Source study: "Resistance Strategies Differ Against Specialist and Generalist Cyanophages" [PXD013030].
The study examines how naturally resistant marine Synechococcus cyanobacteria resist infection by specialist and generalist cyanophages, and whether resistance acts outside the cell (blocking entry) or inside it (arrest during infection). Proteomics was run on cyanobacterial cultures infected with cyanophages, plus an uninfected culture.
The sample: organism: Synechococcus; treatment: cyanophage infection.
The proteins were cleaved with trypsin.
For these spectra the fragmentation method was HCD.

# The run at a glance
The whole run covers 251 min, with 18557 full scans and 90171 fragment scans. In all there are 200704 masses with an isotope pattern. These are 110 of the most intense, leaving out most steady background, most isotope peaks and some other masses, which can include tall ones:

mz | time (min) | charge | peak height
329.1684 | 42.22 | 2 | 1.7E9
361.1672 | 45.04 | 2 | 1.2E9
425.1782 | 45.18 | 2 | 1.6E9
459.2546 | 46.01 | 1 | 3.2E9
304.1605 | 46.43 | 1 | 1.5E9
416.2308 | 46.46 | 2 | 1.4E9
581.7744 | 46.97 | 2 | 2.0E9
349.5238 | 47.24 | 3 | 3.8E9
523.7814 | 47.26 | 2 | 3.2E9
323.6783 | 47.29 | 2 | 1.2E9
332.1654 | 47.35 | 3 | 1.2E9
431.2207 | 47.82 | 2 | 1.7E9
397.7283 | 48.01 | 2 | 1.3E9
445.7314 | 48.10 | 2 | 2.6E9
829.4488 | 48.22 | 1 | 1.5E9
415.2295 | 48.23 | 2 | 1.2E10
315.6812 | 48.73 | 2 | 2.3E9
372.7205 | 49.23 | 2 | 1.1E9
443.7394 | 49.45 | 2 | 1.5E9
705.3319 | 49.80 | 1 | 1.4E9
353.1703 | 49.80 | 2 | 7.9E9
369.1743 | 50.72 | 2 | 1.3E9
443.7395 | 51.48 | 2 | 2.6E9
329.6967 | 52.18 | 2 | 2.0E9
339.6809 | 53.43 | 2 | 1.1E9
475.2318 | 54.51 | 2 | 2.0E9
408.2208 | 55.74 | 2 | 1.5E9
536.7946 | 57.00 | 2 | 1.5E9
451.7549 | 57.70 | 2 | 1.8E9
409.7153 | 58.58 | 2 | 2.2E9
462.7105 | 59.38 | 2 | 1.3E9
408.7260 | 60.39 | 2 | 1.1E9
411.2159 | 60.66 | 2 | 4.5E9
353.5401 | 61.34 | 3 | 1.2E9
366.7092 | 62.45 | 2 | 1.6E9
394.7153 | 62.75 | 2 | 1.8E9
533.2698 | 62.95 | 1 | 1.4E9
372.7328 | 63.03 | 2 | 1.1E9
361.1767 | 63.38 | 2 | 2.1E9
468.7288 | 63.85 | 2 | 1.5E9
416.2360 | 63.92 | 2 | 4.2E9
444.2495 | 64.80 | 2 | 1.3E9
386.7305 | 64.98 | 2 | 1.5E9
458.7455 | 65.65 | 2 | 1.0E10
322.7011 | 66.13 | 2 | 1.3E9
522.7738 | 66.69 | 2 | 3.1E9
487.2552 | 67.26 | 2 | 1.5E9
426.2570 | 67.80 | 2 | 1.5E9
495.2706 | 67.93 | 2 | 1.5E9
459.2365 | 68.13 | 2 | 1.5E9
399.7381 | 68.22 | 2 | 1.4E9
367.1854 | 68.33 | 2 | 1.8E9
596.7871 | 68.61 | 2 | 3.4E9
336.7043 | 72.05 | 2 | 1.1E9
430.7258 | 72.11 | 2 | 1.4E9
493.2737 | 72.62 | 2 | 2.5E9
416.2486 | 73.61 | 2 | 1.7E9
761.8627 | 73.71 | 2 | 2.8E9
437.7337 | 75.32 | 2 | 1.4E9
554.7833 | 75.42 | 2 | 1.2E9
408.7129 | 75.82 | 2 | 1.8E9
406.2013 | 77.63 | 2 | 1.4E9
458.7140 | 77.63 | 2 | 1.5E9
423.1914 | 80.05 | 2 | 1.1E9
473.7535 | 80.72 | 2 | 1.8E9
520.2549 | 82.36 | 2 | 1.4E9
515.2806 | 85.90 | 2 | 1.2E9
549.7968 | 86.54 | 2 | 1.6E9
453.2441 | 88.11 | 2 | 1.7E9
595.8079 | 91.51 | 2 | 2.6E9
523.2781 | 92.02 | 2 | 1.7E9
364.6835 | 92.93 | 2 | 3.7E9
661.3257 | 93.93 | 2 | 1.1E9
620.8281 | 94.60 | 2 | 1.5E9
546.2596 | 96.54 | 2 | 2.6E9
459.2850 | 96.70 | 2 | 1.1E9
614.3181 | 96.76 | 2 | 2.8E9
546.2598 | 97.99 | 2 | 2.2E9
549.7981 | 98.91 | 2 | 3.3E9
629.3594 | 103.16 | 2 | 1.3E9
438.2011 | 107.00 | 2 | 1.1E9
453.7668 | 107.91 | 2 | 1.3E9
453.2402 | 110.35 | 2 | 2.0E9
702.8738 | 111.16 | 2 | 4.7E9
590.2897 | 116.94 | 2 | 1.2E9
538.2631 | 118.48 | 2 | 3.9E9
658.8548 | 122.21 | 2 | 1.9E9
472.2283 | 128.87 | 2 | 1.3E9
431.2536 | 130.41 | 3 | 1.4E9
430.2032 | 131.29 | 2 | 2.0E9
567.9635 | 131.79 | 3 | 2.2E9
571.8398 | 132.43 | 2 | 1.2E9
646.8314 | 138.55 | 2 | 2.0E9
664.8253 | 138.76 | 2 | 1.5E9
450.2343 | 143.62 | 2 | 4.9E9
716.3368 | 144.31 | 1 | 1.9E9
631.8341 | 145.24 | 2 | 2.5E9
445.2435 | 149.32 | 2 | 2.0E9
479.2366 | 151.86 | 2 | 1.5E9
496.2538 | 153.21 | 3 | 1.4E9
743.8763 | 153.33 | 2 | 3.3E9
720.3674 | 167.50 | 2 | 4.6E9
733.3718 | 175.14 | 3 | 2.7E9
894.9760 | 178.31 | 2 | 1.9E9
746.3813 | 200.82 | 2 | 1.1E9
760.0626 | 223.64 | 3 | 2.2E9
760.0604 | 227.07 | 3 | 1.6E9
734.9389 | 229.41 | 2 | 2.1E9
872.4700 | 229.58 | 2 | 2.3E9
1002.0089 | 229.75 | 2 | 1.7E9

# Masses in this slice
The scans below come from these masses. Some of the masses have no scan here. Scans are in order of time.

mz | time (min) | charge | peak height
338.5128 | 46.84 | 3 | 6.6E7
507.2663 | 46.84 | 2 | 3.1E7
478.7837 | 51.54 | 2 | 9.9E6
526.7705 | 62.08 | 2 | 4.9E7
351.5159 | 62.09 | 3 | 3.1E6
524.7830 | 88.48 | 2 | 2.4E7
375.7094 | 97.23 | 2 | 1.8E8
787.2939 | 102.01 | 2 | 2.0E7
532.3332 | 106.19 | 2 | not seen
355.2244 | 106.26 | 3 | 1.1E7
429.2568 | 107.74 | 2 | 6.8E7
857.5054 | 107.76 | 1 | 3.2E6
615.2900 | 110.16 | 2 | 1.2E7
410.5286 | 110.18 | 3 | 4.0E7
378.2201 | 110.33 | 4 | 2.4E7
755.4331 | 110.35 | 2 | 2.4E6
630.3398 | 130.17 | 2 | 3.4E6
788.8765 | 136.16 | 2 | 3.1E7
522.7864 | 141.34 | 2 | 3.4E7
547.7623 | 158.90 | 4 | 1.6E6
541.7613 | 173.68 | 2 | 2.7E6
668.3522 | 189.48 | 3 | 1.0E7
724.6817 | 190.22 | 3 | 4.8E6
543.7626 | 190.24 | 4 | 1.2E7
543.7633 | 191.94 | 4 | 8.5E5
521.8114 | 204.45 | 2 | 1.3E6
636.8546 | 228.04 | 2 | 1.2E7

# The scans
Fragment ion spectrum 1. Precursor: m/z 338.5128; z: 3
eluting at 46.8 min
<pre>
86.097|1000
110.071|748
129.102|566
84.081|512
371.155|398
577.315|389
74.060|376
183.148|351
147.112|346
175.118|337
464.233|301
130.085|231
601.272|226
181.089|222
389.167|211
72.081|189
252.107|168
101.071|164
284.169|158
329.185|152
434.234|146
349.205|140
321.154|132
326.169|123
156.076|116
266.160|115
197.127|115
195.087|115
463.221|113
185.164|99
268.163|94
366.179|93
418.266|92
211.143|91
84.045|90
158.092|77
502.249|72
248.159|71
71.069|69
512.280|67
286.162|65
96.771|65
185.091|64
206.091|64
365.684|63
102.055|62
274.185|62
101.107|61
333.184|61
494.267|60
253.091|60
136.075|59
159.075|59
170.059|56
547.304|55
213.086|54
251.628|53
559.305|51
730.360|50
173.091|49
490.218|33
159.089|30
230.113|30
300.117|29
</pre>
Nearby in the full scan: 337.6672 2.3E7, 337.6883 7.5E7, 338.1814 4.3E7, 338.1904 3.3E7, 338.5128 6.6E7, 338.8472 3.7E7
Candidates:
1. HNHLLDHK - 95%
Fragment annotation:
74.060 → y1^2
84.081 → immonium K-17
86.097 → immonium L/I
101.107 → immonium K
110.071 → immonium H
129.102 → y1-18
130.085 → y1-17
147.112 → y1
195.087 → b3^2
251.628 → b4^2
252.107 → b2
266.160 → y2-18
284.169 → y2
365.684 → b6^2
371.155 → b3-18
389.167 → b3
494.267 → y4-18
502.249 → b4
512.280 → y4
730.360 → b6

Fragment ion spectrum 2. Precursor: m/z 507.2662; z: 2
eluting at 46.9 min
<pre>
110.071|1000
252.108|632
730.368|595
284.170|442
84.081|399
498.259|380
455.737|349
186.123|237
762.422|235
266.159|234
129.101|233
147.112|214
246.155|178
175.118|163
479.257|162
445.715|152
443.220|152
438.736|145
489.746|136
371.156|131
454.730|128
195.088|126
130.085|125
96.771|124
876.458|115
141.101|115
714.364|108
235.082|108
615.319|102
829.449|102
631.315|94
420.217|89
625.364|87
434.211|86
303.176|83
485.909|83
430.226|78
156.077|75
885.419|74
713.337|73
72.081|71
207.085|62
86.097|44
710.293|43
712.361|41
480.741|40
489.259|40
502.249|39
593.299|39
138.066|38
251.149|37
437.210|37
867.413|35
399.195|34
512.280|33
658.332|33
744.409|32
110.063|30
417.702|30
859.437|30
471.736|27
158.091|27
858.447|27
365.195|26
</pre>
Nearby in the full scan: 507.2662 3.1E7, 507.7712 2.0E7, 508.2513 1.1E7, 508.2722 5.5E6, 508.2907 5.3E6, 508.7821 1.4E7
The same neutral mass as scan 1, at another charge and at about the same time. Shared peaks include scan 1's b2, b4, y1, y2 and y4.
Candidates:
1. HNHLLDHK - 99%
Fragment annotation:
84.081 → immonium K-17
86.097 → immonium L/I
110.071 → immonium H
129.101 → y1-18
130.085 → y1-17
147.112 → y1
235.082 → b2-17
251.149 → internal HL
252.108 → b2
266.159 → y2-18
284.170 → y2
371.156 → b3-18
399.195 → y3
430.226 → y7-17^2
434.211 → b7^2
438.736 → y7^2
479.257 → internal HLLD
498.259 → prec-18^2
502.249 → b4
512.280 → y4
625.364 → y5
713.337 → b6-17
744.409 → y6-18
762.422 → y6
858.447 → y7-18
859.437 → y7-17
867.413 → b7
876.458 → y7

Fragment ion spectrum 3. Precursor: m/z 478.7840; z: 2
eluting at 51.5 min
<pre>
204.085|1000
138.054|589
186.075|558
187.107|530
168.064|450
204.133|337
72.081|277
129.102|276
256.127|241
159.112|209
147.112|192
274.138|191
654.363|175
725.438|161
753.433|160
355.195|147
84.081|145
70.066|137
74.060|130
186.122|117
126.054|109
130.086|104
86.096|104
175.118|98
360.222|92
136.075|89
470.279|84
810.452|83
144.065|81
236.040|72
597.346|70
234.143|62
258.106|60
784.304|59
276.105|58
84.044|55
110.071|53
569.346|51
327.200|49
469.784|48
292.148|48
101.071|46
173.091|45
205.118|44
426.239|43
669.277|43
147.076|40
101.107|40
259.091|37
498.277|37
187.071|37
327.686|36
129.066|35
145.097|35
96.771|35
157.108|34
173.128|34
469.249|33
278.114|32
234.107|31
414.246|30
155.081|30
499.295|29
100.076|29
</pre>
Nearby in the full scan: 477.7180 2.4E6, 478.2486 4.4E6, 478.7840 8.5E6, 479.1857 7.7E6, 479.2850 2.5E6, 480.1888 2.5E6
Candidates:
1. RGQVGVGVGK - 99%
Fragment annotation:
72.081 → immonium V
84.044 → immonium Q-17
84.081 → immonium K-17
101.071 → immonium Q
101.107 → immonium K
129.102 → y1-18
130.086 → y1-17
147.112 → y1
186.122 → y2-18
187.107 → y2-17
204.133 → y2
327.686 → b7^2
360.222 → y4
470.279 → a5
498.277 → b5
569.346 → a6
597.346 → b6
654.363 → b7
725.438 → a8
753.433 → b8
810.452 → b9

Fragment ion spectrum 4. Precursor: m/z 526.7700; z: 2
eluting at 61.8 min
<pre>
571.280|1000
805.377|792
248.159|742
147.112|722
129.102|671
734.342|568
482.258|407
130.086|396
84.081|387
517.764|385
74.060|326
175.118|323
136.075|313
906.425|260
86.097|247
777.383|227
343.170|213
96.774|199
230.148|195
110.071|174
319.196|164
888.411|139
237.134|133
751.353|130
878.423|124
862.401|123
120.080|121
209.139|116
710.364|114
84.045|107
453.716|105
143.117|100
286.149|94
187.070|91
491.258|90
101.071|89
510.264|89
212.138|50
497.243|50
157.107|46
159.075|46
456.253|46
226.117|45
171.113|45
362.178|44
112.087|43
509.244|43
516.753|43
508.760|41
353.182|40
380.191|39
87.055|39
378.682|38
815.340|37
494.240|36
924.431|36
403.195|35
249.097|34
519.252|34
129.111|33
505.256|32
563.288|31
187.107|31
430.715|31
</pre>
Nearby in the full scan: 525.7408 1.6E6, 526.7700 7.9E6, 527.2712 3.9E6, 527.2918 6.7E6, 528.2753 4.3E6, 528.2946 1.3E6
Candidates:
1. RADIDYATK - 99%
Fragment annotation:
74.060 → immonium T
84.081 → immonium K-17
86.097 → immonium L/I
112.087 → immonium R-17
129.102 → y1-18
129.111 → a1
130.086 → y1-17
136.075 → immonium Y
147.112 → y1
159.075 → internal AD-28
187.070 → internal AD
230.148 → y2-18
248.159 → y2
319.196 → y3
343.170 → b3
403.195 → b7^2
453.716 → b8^2
456.253 → b4
482.258 → y4
517.764 → prec-18^2
571.280 → b5
710.364 → y6
734.342 → b6
777.383 → a7
805.377 → b7
878.423 → y8-18
888.411 → b8-18
906.425 → b8

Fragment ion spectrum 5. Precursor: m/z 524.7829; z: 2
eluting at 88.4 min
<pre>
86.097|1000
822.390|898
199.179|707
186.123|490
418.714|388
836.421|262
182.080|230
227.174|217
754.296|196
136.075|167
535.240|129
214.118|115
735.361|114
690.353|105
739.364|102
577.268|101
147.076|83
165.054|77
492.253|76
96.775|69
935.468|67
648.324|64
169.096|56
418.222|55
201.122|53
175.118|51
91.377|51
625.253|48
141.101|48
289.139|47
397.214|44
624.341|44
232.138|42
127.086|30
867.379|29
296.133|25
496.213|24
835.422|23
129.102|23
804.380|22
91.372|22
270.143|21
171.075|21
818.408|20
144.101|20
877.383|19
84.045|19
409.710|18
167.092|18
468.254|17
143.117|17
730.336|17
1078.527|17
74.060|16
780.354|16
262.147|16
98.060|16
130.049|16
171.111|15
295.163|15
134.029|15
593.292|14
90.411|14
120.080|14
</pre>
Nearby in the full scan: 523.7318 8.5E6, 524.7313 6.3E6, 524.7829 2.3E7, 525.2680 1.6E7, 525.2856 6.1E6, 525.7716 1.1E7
Candidates: not identified

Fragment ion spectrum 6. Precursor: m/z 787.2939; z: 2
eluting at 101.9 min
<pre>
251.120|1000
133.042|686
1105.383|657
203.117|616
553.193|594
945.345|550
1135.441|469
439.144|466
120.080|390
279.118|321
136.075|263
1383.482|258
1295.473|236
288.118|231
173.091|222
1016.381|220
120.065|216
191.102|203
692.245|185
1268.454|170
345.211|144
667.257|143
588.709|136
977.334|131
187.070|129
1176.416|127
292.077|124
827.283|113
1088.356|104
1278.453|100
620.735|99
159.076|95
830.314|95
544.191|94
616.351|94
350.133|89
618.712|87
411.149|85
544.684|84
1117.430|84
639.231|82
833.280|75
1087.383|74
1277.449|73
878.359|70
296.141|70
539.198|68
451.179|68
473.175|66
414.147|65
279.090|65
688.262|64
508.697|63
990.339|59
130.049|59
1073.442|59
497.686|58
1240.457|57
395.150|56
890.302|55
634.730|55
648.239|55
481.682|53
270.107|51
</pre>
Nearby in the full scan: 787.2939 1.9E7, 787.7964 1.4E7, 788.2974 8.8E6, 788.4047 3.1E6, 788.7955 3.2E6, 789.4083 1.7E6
Candidates:
1. FMC(+57.02)PC(+57.02)HGSQYDAT - 99%
Fragment annotation:
120.065 → y1
120.080 → immonium F
133.042 → immonium C(cam)
136.075 → immonium Y
159.076 → internal DA-28
173.091 → y2-18
187.070 → internal DA
191.102 → y2
251.120 → a2
279.118 → b2
288.118 → y3-18
292.077 → internal MC(+57.02)
350.133 → internal YDA
395.150 → internal PC(+57.02)H
411.149 → a3
439.144 → b3
451.179 → y4-18
539.198 → internal PC(+57.02)HGS
544.191 → b9-18^2
544.684 → b9-17^2
553.193 → b9^2
634.730 → b10^2
639.231 → y11-18^2
648.239 → y11^2
667.257 → y6-17
692.245 → b11^2
833.280 → b6
878.359 → y8
890.302 → b7
977.334 → b8
1087.383 → b9-18
1088.356 → b9-17
1105.383 → b9
1117.430 → y10-18
1135.441 → y10
1240.457 → a10
1268.454 → b10
1277.449 → y11-18
1278.453 → y11-17
1295.473 → y11
1383.482 → b11

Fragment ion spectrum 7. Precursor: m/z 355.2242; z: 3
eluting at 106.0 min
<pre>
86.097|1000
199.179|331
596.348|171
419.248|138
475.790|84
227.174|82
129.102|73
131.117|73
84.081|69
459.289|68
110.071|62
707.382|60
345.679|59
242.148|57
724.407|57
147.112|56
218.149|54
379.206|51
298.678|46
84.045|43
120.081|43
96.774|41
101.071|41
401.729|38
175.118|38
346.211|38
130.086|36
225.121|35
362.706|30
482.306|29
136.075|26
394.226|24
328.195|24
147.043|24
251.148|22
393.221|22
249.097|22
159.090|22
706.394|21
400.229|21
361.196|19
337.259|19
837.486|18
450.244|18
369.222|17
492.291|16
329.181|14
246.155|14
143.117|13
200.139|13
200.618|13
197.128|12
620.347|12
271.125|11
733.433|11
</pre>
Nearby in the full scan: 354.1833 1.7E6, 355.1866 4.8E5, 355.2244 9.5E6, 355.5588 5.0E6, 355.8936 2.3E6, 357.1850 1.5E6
Candidates:
1. LLLQHLQAK - 99%
Fragment annotation:
84.045 → immonium Q-17
84.081 → immonium K-17
86.097 → immonium L/I
101.071 → immonium Q
110.071 → immonium H
129.102 → y1-18
130.086 → y1-17
147.112 → y1
199.179 → a2
200.139 → y2-18
218.149 → y2
227.174 → b2
242.148 → internal LQ
251.148 → internal HL
298.678 → y5^2
328.195 → y3-18
329.181 → y3-17
346.211 → y3
362.706 → y6^2
379.206 → internal LQH
419.248 → y7^2
450.244 → internal HLQA
459.289 → y4
475.790 → y8^2
492.291 → internal LLQH
596.348 → y5
707.382 → y6-17
724.407 → y6
837.486 → y7

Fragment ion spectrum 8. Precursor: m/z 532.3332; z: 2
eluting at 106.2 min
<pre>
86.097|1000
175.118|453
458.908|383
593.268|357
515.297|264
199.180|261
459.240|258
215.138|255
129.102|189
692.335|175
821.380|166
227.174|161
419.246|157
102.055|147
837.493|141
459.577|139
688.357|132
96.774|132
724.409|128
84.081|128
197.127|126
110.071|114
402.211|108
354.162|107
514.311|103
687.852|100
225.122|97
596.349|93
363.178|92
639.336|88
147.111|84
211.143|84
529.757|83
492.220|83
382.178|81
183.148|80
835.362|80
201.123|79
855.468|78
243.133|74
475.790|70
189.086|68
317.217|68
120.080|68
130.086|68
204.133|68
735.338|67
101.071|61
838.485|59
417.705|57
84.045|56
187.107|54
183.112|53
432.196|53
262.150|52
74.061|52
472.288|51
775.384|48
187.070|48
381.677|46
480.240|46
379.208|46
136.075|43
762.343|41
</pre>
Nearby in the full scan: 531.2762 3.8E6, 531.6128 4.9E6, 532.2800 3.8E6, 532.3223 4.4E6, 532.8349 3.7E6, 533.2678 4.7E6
Same neutral mass as scan 7, at another charge and at about the same time. Shared peaks include scan 7's b2, y1, y5, y6, y7, y7^2 and y8^2.
Candidates:
1. LLLQHLQAK - 98%
Fragment annotation:
84.045 → immonium Q-17
84.081 → immonium K-17
86.097 → immonium L/I
101.071 → immonium Q
110.071 → immonium H
129.102 → y1-18
130.086 → y1-17
147.111 → y1
199.180 → a2
201.123 → y2-17
227.174 → b2
379.208 → internal LQH
419.246 → y7^2
475.790 → y8^2
596.349 → y5
724.409 → y6
837.493 → y7

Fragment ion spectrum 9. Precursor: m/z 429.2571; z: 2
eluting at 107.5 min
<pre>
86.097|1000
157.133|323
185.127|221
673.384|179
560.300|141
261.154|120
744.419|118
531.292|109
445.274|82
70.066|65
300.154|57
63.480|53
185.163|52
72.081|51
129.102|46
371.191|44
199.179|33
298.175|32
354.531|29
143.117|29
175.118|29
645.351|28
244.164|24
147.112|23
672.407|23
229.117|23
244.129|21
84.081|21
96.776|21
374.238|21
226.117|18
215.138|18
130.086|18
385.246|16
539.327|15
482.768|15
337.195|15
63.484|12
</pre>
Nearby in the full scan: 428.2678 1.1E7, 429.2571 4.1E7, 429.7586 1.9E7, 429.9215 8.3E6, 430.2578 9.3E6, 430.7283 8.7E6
Candidates:
1. LAIDAVQK - 99%
Fragment annotation:
72.081 → immonium V
84.081 → immonium K-17
86.097 → immonium L/I
129.102 → y1-18
130.086 → y1-17
147.112 → y1
157.133 → a2
185.127 → b2
229.117 → internal ID
300.154 → internal AID
337.195 → y6^2
371.191 → internal AIDA
374.238 → y3
445.274 → y4
560.300 → y5
673.384 → y6
744.419 → y7

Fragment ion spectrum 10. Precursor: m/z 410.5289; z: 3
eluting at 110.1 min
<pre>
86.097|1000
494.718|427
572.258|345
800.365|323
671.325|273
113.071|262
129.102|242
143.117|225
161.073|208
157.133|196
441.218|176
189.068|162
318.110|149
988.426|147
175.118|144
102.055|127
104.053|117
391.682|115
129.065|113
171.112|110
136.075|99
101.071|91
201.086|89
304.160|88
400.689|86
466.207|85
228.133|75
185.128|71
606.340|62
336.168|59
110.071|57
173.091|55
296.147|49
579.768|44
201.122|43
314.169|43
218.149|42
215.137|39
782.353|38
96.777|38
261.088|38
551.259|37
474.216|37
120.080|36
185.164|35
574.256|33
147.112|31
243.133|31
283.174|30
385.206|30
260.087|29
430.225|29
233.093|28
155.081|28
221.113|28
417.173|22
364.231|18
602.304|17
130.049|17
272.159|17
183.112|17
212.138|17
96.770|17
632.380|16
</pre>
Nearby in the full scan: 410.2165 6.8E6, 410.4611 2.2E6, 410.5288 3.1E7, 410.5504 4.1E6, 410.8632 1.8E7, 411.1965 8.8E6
Candidates:
1. AGLGMEVMHER - 99%
Fragment annotation:
86.097 → immonium L/I
101.071 → a2
102.055 → immonium E
104.053 → immonium M
110.071 → immonium H
129.065 → b2
143.117 → internal GL-28
161.073 → internal GM-28
171.112 → internal GL
175.118 → y1
189.068 → internal GM
221.113 → y3^2
228.133 → internal GLG
233.093 → internal ME-28
261.088 → internal ME
304.160 → y2
318.110 → internal GME
336.168 → y5^2
391.682 → y6-18^2
400.689 → y6^2
441.218 → y3
466.207 → y7^2
494.718 → y8^2
551.259 → y9^2
572.258 → y4
579.768 → y10^2
671.325 → y5
782.353 → y6-18
800.365 → y6
988.426 → y8

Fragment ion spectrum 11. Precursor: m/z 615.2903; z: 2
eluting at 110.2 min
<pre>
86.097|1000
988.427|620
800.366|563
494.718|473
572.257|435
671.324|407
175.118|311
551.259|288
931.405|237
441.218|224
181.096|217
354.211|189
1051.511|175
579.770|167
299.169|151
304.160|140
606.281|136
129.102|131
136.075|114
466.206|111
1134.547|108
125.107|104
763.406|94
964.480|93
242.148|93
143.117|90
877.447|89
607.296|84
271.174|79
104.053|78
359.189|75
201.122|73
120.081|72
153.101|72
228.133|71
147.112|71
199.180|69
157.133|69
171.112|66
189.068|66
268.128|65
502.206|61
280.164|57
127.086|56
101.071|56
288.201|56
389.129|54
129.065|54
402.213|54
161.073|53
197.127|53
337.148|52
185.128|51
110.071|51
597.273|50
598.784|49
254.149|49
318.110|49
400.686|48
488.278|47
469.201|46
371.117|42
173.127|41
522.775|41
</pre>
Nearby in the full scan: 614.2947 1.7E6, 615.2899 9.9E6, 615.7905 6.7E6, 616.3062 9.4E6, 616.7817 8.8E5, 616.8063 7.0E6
The same neutral mass as scan 10, at another charge and at about the same time. Recurring here: that scan's y5, y6, y6^2, y7^2, y8, y8^2, y9^2 and y10^2.
Candidates:
1. AGLGMEVMHER - 99%
Fragment annotation:
86.097 → immonium L/I
101.071 → a2
104.053 → immonium M
110.071 → immonium H
129.065 → b2
143.117 → internal GL-28
161.073 → internal GM-28
171.112 → internal GL
175.118 → y1
189.068 → internal GM
228.133 → internal GLG
242.148 → b3
271.174 → a4
299.169 → b4
304.160 → y2
318.110 → internal GME
400.686 → y6^2
441.218 → y3
466.206 → y7^2
494.718 → y8^2
551.259 → y9^2
572.257 → y4
579.770 → y10^2
606.281 → prec-18^2
671.324 → y5
800.366 → y6
931.405 → y7
988.427 → y8

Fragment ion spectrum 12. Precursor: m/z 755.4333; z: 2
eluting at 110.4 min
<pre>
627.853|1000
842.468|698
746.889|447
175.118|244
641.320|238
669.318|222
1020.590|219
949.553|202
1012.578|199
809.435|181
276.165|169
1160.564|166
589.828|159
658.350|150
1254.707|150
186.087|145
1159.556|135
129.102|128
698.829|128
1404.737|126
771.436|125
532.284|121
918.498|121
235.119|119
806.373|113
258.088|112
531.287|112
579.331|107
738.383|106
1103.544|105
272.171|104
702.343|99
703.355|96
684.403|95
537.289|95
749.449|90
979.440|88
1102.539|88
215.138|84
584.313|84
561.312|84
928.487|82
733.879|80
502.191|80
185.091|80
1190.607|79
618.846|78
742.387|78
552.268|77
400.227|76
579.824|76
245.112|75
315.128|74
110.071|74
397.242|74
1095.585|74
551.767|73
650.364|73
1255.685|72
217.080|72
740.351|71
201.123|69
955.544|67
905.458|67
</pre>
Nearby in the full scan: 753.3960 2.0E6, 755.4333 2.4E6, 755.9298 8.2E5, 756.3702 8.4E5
Candidates:
1. AALPHASIVLHQPR - 99%
Fragment annotation:
110.071 → immonium H
175.118 → y1
272.171 → y2
400.227 → y3
537.289 → y4
561.312 → b6
579.331 → y10^2
618.846 → y11-18^2
627.853 → y11^2
650.364 → y5
684.403 → y12^2
749.449 → y6
949.553 → y8
1020.590 → y9
1254.707 → y11

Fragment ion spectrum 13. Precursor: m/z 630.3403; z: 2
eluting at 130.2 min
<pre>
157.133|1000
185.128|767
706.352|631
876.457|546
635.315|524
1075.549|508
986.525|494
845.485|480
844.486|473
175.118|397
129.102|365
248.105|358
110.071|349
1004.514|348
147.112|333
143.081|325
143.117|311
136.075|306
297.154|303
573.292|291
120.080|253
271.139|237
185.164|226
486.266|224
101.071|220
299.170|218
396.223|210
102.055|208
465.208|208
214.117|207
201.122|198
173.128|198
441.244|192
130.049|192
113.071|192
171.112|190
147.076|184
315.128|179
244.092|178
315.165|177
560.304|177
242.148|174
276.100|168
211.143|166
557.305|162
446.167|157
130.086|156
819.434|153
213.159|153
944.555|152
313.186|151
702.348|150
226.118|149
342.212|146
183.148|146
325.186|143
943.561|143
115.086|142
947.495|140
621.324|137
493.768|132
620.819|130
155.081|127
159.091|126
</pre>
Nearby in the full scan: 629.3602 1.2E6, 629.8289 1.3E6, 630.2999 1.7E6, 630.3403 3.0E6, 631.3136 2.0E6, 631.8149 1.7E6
Candidates:
1. AIAGAGLAGLSC(+57.02)AK - 99%
Fragment annotation:
129.102 → y1-18
130.086 → y1-17
147.112 → y1
157.133 → a2
185.128 → b2
201.122 → y2-17
242.148 → internal IAG
299.170 → internal GAGL
313.186 → b4
441.244 → b6
465.208 → y4
635.315 → y6
706.352 → y7
819.434 → y8
876.457 → y9
947.495 → y10
1004.514 → y11
1075.549 → y12

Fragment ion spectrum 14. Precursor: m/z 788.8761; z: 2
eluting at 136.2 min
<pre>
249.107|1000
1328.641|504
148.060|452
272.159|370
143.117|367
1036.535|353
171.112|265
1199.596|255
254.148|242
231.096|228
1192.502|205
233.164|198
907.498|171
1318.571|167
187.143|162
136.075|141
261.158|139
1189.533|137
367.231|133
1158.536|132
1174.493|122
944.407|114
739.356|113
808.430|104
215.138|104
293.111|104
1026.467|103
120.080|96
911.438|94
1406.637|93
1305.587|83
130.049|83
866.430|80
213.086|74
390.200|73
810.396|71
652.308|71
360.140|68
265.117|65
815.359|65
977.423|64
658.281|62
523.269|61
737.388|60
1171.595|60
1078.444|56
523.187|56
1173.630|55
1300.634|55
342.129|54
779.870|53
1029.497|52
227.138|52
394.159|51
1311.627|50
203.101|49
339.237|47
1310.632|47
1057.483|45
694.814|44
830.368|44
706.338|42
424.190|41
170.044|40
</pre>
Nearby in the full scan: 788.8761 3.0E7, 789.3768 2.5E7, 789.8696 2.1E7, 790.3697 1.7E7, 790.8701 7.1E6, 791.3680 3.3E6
Candidates:
1. GITINTAHVEYETE - 98%
Fragment annotation:
130.049 → y1-18
136.075 → immonium Y
143.117 → a2
148.060 → y1
171.112 → b2
187.143 → internal IT-28
215.138 → internal IT
231.096 → y2-18
249.107 → y2
254.148 → b3-18
265.117 → internal EY-28
272.159 → b3
293.111 → internal EY
360.140 → y3-18
367.231 → b4-18
394.159 → internal YET
424.190 → internal NTAH
694.814 → y12-18^2
706.338 → b13-18^2
779.870 → prec-18^2
808.430 → b8
907.498 → b9
977.423 → y8
1036.535 → b10
1174.493 → y10-18
1192.502 → y10
1199.596 → b11
1305.587 → y11
1310.632 → b12-18
1311.627 → b12-18+i
1328.641 → b12
1406.637 → y12

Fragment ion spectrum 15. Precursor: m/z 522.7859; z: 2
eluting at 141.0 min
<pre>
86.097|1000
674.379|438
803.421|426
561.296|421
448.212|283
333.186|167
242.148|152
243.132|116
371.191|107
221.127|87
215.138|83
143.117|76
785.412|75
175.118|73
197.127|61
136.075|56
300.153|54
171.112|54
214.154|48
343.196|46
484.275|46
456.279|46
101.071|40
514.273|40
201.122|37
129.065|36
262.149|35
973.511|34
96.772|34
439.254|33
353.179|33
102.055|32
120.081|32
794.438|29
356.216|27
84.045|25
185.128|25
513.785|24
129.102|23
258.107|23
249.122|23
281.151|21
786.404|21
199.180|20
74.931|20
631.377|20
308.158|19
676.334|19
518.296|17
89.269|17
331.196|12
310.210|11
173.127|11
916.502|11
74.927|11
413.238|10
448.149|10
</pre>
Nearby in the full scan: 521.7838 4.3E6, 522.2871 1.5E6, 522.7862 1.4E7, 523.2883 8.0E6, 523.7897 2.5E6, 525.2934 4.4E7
Candidates:
1. AGIELLDASR - 99%
Fragment annotation:
84.045 → immonium E-18
86.097 → immonium L/I
101.071 → a2
102.055 → immonium E
129.065 → b2
143.117 → internal GI-28
171.112 → internal GI
175.118 → y1
214.154 → a3
215.138 → internal IE-28
242.148 → b3
243.132 → internal IE
262.149 → y2
281.151 → y5^2
300.153 → internal GIE
333.186 → y3
343.196 → a4
353.179 → b4-18
356.216 → internal IEL
371.191 → b4
413.238 → internal GIEL
448.212 → y4
456.279 → a5
484.275 → b5
514.273 → prec-17^2
561.296 → y5
674.379 → y6
785.412 → y7-18
803.421 → y7
916.502 → y8

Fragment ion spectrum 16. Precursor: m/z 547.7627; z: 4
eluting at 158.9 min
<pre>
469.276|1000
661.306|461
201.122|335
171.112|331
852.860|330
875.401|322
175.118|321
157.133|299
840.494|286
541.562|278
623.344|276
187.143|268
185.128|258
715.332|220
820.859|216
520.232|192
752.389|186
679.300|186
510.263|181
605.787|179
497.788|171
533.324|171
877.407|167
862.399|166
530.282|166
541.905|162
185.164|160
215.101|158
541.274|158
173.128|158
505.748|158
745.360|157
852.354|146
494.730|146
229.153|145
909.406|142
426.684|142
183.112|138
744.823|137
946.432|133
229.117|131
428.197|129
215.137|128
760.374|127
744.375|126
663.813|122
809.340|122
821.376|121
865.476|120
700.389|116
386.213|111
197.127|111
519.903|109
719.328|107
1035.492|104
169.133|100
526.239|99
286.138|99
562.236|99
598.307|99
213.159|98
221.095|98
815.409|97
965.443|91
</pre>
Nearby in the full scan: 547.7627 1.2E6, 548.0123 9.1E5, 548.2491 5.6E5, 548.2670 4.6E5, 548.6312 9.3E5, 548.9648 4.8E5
Candidates:
1. AVVTLSEMM(+15.99)EAGAHFGHQTR - 90%
2. AVVTLSEM(+15.99)MEAGAHFGHQTR - 5%
The doubt is over which residue is modified.
Fragment annotation (first sequence):
171.112 → b2
175.118 → y1
386.213 → y3-18
505.748 → y9^2
541.274 → y4
598.307 → y5
605.787 → y11^2
679.300 → y12^2
700.389 → b7
744.823 → y13^2
745.360 → y6
809.340 → y14^2
820.859 → y15-64^2
852.860 → y15^2
877.407 → y16-64^2
909.406 → y16^2

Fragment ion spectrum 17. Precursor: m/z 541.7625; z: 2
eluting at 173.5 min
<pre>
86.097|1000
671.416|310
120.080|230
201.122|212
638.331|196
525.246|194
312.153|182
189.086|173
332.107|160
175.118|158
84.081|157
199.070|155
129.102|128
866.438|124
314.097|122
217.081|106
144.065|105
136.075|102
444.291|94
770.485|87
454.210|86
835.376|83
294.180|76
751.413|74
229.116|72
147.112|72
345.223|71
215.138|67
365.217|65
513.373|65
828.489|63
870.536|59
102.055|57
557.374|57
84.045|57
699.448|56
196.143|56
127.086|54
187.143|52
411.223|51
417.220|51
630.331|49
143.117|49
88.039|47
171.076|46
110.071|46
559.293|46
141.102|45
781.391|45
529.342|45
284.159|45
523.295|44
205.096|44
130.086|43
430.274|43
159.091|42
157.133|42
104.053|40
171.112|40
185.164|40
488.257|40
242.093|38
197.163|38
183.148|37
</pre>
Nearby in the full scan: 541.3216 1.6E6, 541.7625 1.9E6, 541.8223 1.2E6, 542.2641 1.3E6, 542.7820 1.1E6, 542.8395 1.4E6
Candidates:
1. DTDLLAC(+57.02)FK - 99%
Fragment annotation:
84.081 → immonium K-17
86.097 → immonium L/I
88.039 → a1
120.080 → immonium F
129.102 → y1-18
130.086 → y1-17
147.112 → y1
189.086 → a2
199.070 → b2-18
201.122 → internal DL-28
217.081 → b2
229.116 → internal DL
294.180 → y2
314.097 → b3-18
332.107 → b3
454.210 → y3
525.246 → y4
638.331 → y5
751.413 → y6
866.438 → y7

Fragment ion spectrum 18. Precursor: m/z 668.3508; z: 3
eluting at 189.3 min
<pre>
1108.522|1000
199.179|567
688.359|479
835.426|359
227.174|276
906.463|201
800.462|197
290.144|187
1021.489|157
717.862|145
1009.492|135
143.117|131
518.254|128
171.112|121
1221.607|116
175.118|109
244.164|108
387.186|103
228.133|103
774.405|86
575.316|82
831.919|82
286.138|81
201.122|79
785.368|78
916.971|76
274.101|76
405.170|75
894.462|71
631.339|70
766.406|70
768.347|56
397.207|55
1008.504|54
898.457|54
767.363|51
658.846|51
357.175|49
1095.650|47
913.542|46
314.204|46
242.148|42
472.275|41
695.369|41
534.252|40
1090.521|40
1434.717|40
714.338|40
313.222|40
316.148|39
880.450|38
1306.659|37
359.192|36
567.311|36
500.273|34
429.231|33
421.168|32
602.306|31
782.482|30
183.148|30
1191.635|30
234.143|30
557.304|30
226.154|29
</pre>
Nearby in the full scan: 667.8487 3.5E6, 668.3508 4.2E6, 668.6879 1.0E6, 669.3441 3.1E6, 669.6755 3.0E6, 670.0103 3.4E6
Candidates:
1. VAGLDLGADDYLPKPFSPK - 70%
2. VAGLDLGADDYIPKPFSPK - 30%
These differ only by I and L, which have the same mass.
Fragment annotation (first sequence):
143.117 → a2
171.112 → b2
226.154 → y2-18
228.133 → b3
242.148 → internal AGL
244.164 → y2
286.138 → internal GLD
357.175 → internal AGLD
557.304 → y5-18
575.316 → y5
717.862 → y13^2
774.405 → y14^2
800.462 → y7
831.919 → y15^2
880.450 → b17^2
913.542 → y8
916.971 → y17^2
1191.635 → y10
1306.659 → y11
1434.717 → y13

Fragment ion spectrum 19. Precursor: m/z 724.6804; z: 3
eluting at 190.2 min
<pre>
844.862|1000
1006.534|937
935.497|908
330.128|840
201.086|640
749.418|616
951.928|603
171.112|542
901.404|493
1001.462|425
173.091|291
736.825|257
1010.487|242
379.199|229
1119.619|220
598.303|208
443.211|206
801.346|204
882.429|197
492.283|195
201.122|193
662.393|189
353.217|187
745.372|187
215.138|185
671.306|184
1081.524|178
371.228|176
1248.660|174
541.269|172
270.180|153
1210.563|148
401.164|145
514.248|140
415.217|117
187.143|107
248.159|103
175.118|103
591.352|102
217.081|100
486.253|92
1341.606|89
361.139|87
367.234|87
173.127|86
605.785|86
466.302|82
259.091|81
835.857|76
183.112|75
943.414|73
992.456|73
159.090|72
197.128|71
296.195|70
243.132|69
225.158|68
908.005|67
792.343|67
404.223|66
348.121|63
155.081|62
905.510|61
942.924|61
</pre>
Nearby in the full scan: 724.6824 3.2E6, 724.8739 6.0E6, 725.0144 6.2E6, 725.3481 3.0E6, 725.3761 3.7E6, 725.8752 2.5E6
Relative to scan 16, the neutral mass is about 16.00 Da lighter. Recurring here: scan 16's b2, y1, y5, y6 and y11^2. Shifted by that mass, divided by the ion's charge: that scan's y12^2 to 671.306, y13^2 to 736.825, y14^2 to 801.346, y15^2 to 844.862, y16^2 to 901.404.
Candidates:
1. AVVTLSEMMEAGAHFGHQTR - 99%
Fragment annotation:
171.112 → b2
173.127 → internal VT-28
175.118 → y1
183.112 → internal VT-18
187.143 → internal TL-28
197.128 → internal TL-18
201.122 → internal VT
215.138 → internal TL
217.081 → internal SE
270.180 → b3
348.121 → internal SEM
353.217 → b4-18
371.228 → b4
404.223 → y3
466.302 → b5-18
541.269 → y10^2
598.303 → y5
605.785 → y11^2
671.306 → y12^2
736.825 → y13^2
745.372 → y6
792.343 → y14-18^2
801.346 → y14^2
835.857 → y15-18^2
844.862 → y15^2
882.429 → y7
901.404 → y16^2
942.924 → y17-18^2
943.414 → y17-17^2
951.928 → y17^2
992.456 → y18-18^2
1001.462 → y18^2
1010.487 → y9
1081.524 → y10
1210.563 → y11
1341.606 → y12
Likely co-fragmented peptide: AEEIAWSAVIMTK, 2+, precursor 724.87. Ions: b2 201.086, y2 248.159, b3 330.128, y3 379.199, b4 443.211, y4 492.283, b5 514.248, y5 591.352, y7 749.418, y8 935.497, y9 1006.534, y10 1119.619, y11 1248.660

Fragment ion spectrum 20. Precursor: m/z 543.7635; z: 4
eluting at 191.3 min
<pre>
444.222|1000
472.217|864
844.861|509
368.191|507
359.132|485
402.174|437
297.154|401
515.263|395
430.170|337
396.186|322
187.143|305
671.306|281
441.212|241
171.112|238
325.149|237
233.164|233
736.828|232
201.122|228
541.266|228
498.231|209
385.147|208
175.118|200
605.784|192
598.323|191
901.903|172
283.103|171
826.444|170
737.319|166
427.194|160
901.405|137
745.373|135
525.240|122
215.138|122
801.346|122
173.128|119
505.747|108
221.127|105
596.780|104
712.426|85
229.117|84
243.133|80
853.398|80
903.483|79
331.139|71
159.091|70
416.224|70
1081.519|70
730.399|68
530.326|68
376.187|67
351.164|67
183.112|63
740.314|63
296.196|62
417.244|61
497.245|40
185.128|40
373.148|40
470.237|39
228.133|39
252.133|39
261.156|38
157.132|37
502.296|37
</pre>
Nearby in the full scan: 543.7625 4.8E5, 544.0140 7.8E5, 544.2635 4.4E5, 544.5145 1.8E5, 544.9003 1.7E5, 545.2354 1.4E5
Same neutral mass as scan 19, at another charge. Shared peaks include that scan's y10, y10^2, y11^2, y12^2, y13^2, y14^2, y15^2 and y16^2.
Candidates:
1. AVVTLSEMMEAGAHFGHQTR - 95%
Fragment annotation:
171.112 → b2
175.118 → y1
505.747 → y9^2
541.266 → y10^2
596.780 → y11-18^2
605.784 → y11^2
671.306 → y12^2
736.828 → y13^2
745.373 → y6
801.346 → y14^2
844.861 → y15^2
901.405 → y16^2
901.903 → y16^2+i
1081.519 → y10

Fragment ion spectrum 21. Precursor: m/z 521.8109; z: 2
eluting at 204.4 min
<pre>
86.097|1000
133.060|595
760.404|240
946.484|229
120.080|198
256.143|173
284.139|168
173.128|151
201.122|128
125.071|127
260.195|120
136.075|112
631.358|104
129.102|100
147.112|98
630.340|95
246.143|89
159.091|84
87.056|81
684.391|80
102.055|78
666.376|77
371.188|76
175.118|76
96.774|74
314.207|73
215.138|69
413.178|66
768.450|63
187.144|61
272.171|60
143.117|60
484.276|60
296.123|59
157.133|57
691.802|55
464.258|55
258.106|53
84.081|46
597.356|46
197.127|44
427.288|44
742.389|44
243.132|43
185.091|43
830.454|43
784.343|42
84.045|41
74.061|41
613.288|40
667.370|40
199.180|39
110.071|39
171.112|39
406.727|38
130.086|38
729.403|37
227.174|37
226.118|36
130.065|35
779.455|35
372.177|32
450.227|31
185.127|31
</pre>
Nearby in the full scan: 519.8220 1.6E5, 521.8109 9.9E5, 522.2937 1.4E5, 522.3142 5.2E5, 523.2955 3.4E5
Candidates:
1. TVLIQELIN - 99%
Fragment annotation:
74.061 → a1
84.045 → immonium E-18
86.097 → immonium L/I
87.056 → immonium N
102.055 → immonium E
133.060 → y1
173.128 → a2
201.122 → b2
246.143 → y2
314.207 → b3
371.188 → internal IQE
427.288 → b4
484.276 → internal LIQE
666.376 → b6-18
667.370 → b6-17
684.391 → b6
729.403 → y6
779.455 → b7-18

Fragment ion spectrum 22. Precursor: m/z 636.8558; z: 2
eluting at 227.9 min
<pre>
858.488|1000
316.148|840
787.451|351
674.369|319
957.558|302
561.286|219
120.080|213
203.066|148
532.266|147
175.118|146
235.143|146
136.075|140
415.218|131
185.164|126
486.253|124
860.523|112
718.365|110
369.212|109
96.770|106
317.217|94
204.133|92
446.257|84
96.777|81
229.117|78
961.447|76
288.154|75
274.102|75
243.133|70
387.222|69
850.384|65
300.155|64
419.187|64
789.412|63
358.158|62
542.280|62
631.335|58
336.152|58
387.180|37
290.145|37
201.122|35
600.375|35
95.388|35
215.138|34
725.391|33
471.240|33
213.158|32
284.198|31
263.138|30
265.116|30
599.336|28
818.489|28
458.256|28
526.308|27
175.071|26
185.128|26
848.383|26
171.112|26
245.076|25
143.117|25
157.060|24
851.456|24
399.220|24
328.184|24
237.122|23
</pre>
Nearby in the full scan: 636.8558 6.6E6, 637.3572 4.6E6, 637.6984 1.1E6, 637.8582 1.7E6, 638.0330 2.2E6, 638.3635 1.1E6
Candidates:
1. SDLVALIDELGK - 99%
Fragment annotation:
143.117 → internal VA-28
171.112 → internal VA
175.071 → a2
185.128 → internal AL
185.164 → internal LV-28
201.122 → internal DL-28
203.066 → b2
204.133 → y2
213.158 → internal LV
215.138 → internal EL-28
229.117 → internal DL
243.133 → internal EL
245.076 → internal DE
284.198 → internal LVA
288.154 → a3
300.155 → internal ELG
316.148 → b3
317.217 → y3
328.184 → internal DLV
358.158 → internal IDE
387.222 → a4
399.220 → internal DLVA
415.218 → b4
446.257 → y4
458.256 → a5
471.240 → internal LIDE
486.253 → b5
561.286 → y5
599.336 → b6
674.369 → y6
787.451 → y7
858.488 → y8
957.558 → y9

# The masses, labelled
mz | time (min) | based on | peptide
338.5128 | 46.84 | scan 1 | HNHLLDHK
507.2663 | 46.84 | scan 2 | HNHLLDHK
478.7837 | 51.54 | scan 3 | RGQVGVGVGK
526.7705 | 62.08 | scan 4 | RADIDYATK
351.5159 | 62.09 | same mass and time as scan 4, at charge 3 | RADIDYATK
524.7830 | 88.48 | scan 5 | unknown
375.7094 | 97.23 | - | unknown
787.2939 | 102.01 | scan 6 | FMC(+57.02)PC(+57.02)HGSQYDAT
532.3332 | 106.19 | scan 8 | LLLQHLQAK
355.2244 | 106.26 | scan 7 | LLLQHLQAK
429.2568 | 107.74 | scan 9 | LAIDAVQK
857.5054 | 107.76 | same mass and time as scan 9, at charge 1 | LAIDAVQK
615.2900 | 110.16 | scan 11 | AGLGMEVMHER
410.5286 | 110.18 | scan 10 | AGLGMEVMHER
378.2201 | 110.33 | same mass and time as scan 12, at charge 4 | AALPHASIVLHQPR
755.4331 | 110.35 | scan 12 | AALPHASIVLHQPR
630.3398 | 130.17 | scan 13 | AIAGAGLAGLSC(+57.02)AK
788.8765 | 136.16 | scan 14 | GITINTAHVEYETE
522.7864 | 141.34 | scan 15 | AGIELLDASR
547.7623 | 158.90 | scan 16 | AVVTLSEMM(+15.99)EAGAHFGHQTR (site uncertain)
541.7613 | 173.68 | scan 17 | DTDLLAC(+57.02)FK
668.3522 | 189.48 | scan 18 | VAGLDLGADDYLPKPFSPK (I or L uncertain)
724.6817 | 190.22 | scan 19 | AVVTLSEMMEAGAHFGHQTR
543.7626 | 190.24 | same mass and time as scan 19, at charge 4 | AVVTLSEMMEAGAHFGHQTR
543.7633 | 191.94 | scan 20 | AVVTLSEMMEAGAHFGHQTR
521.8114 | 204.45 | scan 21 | TVLIQELIN
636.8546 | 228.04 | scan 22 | SDLVALIDELGK